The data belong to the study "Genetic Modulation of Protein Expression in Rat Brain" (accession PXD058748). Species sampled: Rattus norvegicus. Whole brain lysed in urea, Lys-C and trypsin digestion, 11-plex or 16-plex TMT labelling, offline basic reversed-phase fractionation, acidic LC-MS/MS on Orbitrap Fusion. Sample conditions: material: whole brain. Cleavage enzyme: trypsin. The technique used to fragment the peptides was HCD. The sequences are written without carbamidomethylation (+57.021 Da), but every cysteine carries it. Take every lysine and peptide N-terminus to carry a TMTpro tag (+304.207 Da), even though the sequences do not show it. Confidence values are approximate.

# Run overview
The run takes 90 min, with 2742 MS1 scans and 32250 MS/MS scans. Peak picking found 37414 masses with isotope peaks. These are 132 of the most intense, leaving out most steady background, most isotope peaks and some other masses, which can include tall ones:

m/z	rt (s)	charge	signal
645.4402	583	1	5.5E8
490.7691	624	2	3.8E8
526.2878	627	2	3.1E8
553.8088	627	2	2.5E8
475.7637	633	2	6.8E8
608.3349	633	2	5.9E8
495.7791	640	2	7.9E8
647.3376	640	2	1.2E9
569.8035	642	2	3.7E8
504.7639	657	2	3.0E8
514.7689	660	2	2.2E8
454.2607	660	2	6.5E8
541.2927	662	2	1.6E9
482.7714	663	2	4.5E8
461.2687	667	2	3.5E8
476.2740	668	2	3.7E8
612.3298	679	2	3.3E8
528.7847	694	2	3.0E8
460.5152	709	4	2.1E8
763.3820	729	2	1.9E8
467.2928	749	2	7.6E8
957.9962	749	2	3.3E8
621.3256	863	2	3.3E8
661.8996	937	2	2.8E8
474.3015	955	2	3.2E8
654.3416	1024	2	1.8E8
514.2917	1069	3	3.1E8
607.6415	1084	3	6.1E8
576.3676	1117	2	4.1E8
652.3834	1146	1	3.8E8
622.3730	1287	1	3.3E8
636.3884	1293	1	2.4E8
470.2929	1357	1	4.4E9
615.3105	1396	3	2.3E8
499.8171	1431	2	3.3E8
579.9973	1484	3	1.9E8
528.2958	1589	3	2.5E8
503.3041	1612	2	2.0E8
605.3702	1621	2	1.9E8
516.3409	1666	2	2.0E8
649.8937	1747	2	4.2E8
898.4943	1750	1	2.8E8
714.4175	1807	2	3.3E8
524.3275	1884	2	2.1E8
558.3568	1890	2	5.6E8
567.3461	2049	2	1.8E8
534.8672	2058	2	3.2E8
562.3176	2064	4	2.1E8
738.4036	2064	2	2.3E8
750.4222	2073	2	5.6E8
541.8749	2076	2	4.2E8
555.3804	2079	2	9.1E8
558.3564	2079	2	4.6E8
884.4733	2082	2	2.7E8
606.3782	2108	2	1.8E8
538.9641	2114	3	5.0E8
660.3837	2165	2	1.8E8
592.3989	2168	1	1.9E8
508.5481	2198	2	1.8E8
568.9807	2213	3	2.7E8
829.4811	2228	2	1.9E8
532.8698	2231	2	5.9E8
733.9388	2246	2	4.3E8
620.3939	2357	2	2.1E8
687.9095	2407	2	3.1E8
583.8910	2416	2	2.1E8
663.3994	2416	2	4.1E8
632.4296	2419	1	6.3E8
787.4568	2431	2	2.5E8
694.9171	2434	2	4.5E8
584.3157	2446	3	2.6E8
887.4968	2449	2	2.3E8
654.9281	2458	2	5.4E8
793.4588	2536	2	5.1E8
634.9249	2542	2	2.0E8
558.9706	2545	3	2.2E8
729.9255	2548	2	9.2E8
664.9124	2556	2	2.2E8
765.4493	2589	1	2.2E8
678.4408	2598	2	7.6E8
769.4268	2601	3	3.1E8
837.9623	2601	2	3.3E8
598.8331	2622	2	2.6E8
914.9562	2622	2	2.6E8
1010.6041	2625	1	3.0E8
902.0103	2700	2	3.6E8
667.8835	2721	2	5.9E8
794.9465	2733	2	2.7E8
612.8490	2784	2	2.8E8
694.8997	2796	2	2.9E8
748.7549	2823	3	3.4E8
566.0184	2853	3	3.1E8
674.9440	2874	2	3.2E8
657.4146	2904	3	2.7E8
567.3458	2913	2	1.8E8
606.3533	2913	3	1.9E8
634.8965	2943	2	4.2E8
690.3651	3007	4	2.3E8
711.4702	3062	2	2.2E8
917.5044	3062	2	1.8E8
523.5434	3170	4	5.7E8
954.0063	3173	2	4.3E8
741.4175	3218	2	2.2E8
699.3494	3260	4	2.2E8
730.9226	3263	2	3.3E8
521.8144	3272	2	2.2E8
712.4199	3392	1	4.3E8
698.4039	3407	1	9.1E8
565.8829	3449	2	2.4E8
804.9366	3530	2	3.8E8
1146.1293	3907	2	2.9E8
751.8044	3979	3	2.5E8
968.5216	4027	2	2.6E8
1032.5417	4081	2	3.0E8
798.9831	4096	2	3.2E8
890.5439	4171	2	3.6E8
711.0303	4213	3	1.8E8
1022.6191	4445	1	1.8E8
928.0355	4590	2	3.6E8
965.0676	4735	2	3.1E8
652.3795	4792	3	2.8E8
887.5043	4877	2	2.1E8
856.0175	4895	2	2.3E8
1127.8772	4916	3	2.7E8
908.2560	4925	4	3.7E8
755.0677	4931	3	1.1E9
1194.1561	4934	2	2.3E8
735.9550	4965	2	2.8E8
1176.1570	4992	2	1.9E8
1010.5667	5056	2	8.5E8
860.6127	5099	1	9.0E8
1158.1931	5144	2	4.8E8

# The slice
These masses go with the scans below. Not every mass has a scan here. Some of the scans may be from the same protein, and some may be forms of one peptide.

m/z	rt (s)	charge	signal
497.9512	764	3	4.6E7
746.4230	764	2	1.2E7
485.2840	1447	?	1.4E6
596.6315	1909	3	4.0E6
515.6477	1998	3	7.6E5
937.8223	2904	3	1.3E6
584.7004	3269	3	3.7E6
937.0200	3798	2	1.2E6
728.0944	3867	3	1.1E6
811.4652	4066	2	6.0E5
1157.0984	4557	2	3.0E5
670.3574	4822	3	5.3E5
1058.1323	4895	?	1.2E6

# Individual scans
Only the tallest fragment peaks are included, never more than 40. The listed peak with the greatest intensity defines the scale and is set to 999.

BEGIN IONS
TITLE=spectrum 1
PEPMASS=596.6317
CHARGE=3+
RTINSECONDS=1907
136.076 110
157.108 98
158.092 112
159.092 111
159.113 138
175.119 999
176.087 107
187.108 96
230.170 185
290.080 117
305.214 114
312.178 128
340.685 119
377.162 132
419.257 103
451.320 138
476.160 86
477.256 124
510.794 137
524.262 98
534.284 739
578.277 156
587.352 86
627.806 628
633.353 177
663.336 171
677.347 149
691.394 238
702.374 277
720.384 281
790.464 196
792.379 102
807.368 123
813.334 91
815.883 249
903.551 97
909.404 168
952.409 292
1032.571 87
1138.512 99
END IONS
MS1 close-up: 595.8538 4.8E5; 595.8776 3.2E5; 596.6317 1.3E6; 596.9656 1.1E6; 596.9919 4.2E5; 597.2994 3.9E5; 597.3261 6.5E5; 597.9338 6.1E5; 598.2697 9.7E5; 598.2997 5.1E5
Peak labels: 175.119 = y1 +R | 340.685 = y4++ +WYR | 578.277 = y8++ | 627.806 = y9++ +V | 419.257 = b2 +GG | 534.284 = b3 +D | 633.353 = b4 +V | 720.384 = b5 +S | 157.108 = y1-H2O | 158.092 = y1-NH3 | 477.256 = y3-NH3 | 663.336 = y4-NH3 | 792.379 = y5-NH3 | 952.409 = y6-NH3 | 1138.512 = y8-NH3 | 702.374 = b5-H2O | 159.113 = internal VS-CO | 187.108 = internal VS | 290.080 = internal CE | 476.160 = internal CEW | 136.076 = immonium Y | 159.092 = immonium W | 305.214 = cleaved tag
Proposed sequence: GGDVSVCEWYRR
Chance of being right: 99%
From: RCG63044 (rCG_63044, A6HV08)

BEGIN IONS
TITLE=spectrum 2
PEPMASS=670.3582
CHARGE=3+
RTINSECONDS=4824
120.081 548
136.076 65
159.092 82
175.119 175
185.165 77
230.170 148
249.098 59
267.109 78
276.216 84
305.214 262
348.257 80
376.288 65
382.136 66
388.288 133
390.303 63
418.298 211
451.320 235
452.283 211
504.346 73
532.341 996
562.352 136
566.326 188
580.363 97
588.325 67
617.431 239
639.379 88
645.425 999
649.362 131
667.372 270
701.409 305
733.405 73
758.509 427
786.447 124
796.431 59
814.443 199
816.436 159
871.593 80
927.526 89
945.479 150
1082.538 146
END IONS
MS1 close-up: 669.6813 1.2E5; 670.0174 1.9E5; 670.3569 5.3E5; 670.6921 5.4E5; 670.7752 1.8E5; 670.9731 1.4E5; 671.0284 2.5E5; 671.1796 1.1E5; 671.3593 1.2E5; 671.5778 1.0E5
Peak labels: 175.119 = y1 +R | 588.325 = y4 +WNI | 701.409 = y5 +I | 816.436 = y6 +D | 945.479 = y7 +E | 1082.538 = y8 +H | 452.283 = b1 +F | 566.326 = b2 +N | 667.372 = b3 +T | 814.443 = b4 +F | 927.526 = b5 +I | 649.362 = b3-H2O | 796.431 = b4-H2O | 639.379 = a3 | 786.447 = a4 | 382.136 = internal HED | 120.081 = immonium F | 159.092 = immonium W | 305.214 = cleaved tag
Proposed sequence: FNTFIHEDIWNIR
Chance of being right: 99%
From: Ribonuclease 4 (Rnase4, O55004)

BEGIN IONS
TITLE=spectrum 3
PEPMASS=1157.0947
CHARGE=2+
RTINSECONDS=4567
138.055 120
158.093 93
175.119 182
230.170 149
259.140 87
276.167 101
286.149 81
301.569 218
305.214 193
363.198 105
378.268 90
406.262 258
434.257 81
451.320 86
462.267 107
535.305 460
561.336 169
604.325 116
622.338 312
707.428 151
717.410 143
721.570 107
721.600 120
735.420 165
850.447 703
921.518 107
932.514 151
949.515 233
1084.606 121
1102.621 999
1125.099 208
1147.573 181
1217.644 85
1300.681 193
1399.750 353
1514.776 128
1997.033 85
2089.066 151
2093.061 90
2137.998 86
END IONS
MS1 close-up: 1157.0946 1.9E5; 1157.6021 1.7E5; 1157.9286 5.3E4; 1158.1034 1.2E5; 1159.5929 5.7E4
Peak labels: 175.119 = y1 +R | 276.167 = y2 +T | 363.198 = y3 +S | 462.267 = y4 +V | 561.336 = y5 +V | 932.514 = y9 | 1102.621 = y11 +AV | 1217.644 = y12 +D | 406.262 = b1 +T | 535.305 = b2 +E | 622.338 = b3 +S | 735.420 = b4 +I | 850.447 = b5 +D | 949.515 = b6 +V | 158.093 = y1-NH3 | 259.140 = y2-NH3 | 1084.606 = y11-H2O | 1300.681 = y13-CH4SO | 1399.750 = y14-CH4SO | 1514.776 = y15-CH4SO | 604.325 = b3-H2O | 717.410 = b4-H2O | 1147.573 = b8-CH4SO | 378.268 = a1 | 707.428 = a4 | 921.518 = a6 | 1125.099 = prec-CH4SO++ | 305.214 = cleaved tag
Proposed sequence: TESIDVM(ox)DAVGSNIVVSTR
Chance of being right: 99%
From: NADH-ubiquinone oxidoreductase 75 kDa subunit, mitochondrial (Ndufs1, Q66HF1)

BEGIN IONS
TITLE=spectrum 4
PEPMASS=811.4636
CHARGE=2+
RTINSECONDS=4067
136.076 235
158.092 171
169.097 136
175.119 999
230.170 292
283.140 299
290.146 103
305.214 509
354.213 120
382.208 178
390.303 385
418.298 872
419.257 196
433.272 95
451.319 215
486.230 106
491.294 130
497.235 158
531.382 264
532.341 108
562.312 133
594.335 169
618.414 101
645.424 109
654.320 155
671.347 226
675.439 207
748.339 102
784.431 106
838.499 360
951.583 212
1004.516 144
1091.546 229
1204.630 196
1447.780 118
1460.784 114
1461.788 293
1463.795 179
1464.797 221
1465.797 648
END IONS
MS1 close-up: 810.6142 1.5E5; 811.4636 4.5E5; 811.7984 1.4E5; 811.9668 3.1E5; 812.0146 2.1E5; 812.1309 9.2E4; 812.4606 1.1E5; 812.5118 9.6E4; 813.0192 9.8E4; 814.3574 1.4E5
Peak labels: 175.119 = y1 +R | 290.146 = y2 +D | 671.347 = y6 | 784.431 = y7 +L | 1004.516 = y9 +GY | 1091.546 = y10 +S | 1204.630 = y11 +L | 418.298 = b1 +L | 531.382 = b2 +L | 618.414 = b3 +S | 675.439 = b4 +G | 838.499 = b5 +Y | 951.583 = b6 +L | 158.092 = y1-NH3 | 486.230 = y4-NH3 | 654.320 = y6-NH3 | 390.303 = a1 | 169.097 = internal PA | 283.140 = internal PAN | 382.208 = internal PANV | 497.235 = internal PANVD | 136.076 = immonium Y | 305.214 = cleaved tag
Proposed sequence: LLSGYLPANVDR
Chance of being right: 99%
From: TBC1 domain family, member 22a (Tbc1d22a, A0A8I5ZPV1)

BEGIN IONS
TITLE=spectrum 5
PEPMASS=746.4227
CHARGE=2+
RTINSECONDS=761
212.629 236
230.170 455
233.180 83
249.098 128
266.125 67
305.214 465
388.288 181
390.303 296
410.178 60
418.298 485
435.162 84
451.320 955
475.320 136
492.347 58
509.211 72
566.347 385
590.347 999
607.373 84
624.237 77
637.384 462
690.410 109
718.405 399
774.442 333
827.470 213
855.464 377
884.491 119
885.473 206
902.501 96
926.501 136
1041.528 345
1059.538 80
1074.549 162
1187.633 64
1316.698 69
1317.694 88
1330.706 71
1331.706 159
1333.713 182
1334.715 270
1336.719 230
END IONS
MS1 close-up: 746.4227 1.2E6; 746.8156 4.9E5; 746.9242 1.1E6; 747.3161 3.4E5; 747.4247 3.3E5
Peak labels: 451.320 = y1 +K | 566.347 = y2 +D | 637.384 = y3 +A | 774.442 = y4 +H | 902.501 = y5 +Q | 1074.549 = y7 +GD | 418.298 = b1 +L | 475.320 = b2 +G | 590.347 = b3 +D | 718.405 = b4 +Q | 855.464 = b5 +H | 926.501 = b6 +A | 1041.528 = b7 +D | 884.491 = y5-H2O | 885.473 = y5-NH3 | 390.303 = a1 | 690.410 = a4 | 827.470 = a5 | 266.125 = internal QH | 305.214 = cleaved tag
Proposed sequence: LGDQHADK
Chance of being right: 99%
From: Amphiphysin (Amph, O08838)

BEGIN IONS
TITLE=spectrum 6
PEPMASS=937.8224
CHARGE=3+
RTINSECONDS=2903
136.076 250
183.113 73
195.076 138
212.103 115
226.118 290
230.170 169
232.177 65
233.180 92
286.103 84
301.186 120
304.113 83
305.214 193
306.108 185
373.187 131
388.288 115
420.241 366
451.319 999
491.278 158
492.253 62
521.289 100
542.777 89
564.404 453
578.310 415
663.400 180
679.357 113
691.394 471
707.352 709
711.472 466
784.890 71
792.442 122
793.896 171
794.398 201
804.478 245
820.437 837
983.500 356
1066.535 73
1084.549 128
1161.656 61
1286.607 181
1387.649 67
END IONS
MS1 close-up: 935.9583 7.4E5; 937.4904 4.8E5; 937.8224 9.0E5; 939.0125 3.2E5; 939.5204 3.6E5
Peak labels: 451.319 = y1 +K | 564.404 = y2 +I | 711.472 = y3 +F | 491.278 = b2 +GE | 578.310 = b3 +S | 707.352 = b4 +E | 820.437 = b5 +L | 983.500 = b6 +Y | 1084.549 = b7 +T | 1286.607 = b9 +SD | 1387.649 = b10 +T | 1161.656 = y7-NH3 | 1066.535 = b7-H2O | 679.357 = a4 | 792.442 = a5 | 212.103 = internal NP | 226.118 = internal PQ | 286.103 = internal TSD-H2O | 304.113 = internal TSD | 373.187 = internal PQF | 136.076 = immonium Y | 305.214 = cleaved tag
Proposed sequence: GESELYTSDTVM(ox)QNPQFIK
Chance of being right: 90%
From: Semaphorin-7A (Sema7a, A6J4Y5)

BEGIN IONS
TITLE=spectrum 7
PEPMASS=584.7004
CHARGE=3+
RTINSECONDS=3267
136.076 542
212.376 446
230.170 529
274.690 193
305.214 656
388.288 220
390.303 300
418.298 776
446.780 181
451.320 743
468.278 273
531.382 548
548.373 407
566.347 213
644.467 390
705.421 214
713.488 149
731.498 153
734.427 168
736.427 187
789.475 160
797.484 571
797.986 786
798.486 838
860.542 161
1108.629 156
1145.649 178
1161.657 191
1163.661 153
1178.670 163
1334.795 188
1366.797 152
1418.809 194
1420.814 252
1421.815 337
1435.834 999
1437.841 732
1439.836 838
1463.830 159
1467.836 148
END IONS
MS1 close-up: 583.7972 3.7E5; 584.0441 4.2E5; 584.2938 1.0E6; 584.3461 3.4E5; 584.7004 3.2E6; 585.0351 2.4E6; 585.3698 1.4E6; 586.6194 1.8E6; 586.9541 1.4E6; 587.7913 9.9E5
Peak labels: 451.320 = y1 +K | 566.347 = y2 +D | 446.780 = y5++ +AVR | 1108.629 = y7 +SE | 1334.795 = y9 +LL | 418.298 = b1 +I | 531.382 = b2 +L | 644.467 = b3 +L | 731.498 = b4 +S | 860.542 = b5 +E | 705.421 = y3-NH3 | 713.488 = b4-H2O | 390.303 = a1 | 305.214 = cleaved tag
Proposed sequence: ILLSEAVRDK
Chance of being right: 99%
From: Atlastin-1 (Atl1, Q6PST4)

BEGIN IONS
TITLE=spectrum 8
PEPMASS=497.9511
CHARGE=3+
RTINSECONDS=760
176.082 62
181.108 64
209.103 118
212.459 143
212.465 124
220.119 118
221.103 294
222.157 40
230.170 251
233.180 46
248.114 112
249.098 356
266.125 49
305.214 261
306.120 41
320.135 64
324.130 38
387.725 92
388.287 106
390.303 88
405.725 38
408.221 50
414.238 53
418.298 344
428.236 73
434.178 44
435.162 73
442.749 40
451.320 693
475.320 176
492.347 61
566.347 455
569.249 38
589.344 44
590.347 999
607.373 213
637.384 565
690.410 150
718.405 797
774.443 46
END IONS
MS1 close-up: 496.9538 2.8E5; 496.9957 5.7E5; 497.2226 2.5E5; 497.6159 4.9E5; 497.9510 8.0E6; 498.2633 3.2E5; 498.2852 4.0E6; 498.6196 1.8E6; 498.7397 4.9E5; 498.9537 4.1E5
The same neutral mass as scan 5, in a different charge state and at about the same time. Shared peaks include scan 5's b1, b2, b3, b4, y1, y2, y3 and y4.
Peak labels: 451.320 = y1 +K | 566.347 = y2 +D | 637.384 = y3 +A | 774.443 = y4 +H | 387.725 = y4++ | 418.298 = b1 +L | 475.320 = b2 +G | 590.347 = b3 +D | 718.405 = b4 +Q | 428.236 = b5++ +H | 442.749 = y5-H2O++ | 390.303 = a1 | 690.410 = a4 | 181.108 = internal HA-CO | 209.103 = internal HA | 266.125 = internal QH | 324.130 = internal HAD | 305.214 = cleaved tag
Proposed sequence: LGDQHADK
Chance of being right: 99%
From: Amphiphysin (Amph, O08838)

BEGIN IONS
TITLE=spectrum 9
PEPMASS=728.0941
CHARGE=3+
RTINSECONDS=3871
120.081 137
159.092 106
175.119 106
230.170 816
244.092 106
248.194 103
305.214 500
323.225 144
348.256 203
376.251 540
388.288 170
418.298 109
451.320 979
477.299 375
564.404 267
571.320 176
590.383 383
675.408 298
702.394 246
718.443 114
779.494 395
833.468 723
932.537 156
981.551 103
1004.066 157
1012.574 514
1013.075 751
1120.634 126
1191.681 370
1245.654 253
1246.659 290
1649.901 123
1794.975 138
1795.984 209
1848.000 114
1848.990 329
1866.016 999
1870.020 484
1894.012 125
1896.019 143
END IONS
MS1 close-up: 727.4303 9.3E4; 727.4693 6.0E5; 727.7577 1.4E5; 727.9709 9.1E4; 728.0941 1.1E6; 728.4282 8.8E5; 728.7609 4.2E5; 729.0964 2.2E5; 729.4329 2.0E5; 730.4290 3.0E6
Peak labels: 451.320 = y1 +K | 564.404 = y2 +L | 779.494 = y4 +SQ | 981.551 = y6 +SD | 675.408 = y9++ +VLR | 376.251 = b1 +A | 477.299 = b2 +T | 590.383 = b3 +I | 718.443 = b4 +Q | 833.468 = b5 +D | 932.537 = b6 +V | 702.394 = b10++ | 1120.634 = y7-NH3 | 348.256 = a1 | 305.214 = cleaved tag
Proposed sequence: ATIQDVLRSDSQLK
Chance of being right: 99%
From: AP-2 complex subunit alpha-2 (Ap2a2, P18484)

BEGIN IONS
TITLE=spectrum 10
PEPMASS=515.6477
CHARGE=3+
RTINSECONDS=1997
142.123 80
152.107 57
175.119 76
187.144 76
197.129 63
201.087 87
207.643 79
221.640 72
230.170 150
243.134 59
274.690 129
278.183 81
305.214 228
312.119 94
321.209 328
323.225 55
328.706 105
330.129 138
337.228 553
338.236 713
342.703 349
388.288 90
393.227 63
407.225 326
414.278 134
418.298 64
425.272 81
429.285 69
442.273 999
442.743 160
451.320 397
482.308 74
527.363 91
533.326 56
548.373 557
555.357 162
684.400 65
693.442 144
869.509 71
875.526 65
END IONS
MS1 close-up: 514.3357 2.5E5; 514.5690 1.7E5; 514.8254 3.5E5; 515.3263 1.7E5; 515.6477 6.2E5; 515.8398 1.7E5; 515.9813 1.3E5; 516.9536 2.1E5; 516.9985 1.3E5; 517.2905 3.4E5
Peak labels: 451.320 = y1 +K | 548.373 = y2 +P | 274.690 = y2++ | 442.273 = b1 +H | 221.640 = b1++ | 555.357 = b2 +I | 278.183 = b2++ | 684.400 = b3 +E | 342.703 = b3++ | 407.225 = b4++ +E | 442.743 = b5++ +A | 414.278 = a1 | 527.363 = a2 | 201.087 = internal EA | 243.134 = internal IE | 312.119 = internal EEA-H2O | 330.129 = internal EEA | 305.214 = cleaved tag
Proposed sequence: HIEEALPK
Chance of being right: 99%
From: Interferon-induced protein with tetratricopeptide repeats 1B-like (Ifit1bl, A0ABK0L9D4)

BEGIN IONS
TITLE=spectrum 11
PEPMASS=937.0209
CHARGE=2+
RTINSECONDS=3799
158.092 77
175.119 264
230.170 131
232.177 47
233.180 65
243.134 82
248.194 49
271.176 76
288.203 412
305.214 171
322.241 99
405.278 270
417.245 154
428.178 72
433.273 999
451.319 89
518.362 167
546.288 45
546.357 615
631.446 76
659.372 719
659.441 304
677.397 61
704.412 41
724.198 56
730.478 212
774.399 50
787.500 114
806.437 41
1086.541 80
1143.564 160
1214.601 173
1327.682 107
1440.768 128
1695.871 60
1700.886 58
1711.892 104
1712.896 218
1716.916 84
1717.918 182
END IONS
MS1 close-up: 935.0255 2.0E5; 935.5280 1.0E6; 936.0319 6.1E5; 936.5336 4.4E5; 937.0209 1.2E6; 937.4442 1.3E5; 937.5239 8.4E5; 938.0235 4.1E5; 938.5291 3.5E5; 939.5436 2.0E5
Peak labels: 175.119 = y1 +R | 288.203 = y2 +L | 417.245 = y3 +E | 546.288 = y4 +E | 659.372 = y5 +L | 774.399 = y6 +D | 1086.541 = y9 +PNT | 1143.564 = y10 +G | 1214.601 = y11 +A | 1327.682 = y12 +L | 1440.768 = y13 +L | 433.273 = b1 +Q | 546.357 = b2 +L | 659.441 = b3 +L | 730.478 = b4 +A | 787.500 = b5 +G | 158.092 = y1-NH3 | 271.176 = y2-NH3 | 405.278 = a1 | 518.362 = a2 | 631.446 = a3 | 243.134 = internal LE | 428.178 = internal PNTD | 305.214 = cleaved tag
Proposed sequence: QLLAGPNTDLEELR
Chance of being right: 99%
From: TBC1 domain family, member 22a (Tbc1d22a, A0A8I5ZPV1)

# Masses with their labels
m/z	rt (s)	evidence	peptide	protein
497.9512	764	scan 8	LGDQHADK	Amph
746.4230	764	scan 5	LGDQHADK	Amph
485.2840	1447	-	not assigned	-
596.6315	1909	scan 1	GGDVSVCEWYRR	RCG63044 (A6HV08)
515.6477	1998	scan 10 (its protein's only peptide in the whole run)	HIEEALPK	Ifit1bl (rests on one peptide)
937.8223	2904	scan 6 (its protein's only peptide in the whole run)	GESELYTSDTVM(ox)QNPQFIK	Sema7a (rests on one peptide)
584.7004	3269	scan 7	ILLSEAVRDK	Atl1
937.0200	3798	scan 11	QLLAGPNTDLEELR	Tbc1d22a
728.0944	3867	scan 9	ATIQDVLRSDSQLK	Ap2a2
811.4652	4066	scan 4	LLSGYLPANVDR	Tbc1d22a
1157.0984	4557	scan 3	TESIDVM(ox)DAVGSNIVVSTR	Ndufs1
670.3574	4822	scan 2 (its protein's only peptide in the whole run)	FNTFIHEDIWNIR	Rnase4 (rests on one peptide)
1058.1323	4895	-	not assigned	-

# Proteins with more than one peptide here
- Scans 4 and 11: 2 peptides of TBC1 domain family, member 22a (Tbc1d22a, A0A8I5ZPV1). These scans cover residues 200-213 and 231-242 of its 522 residues.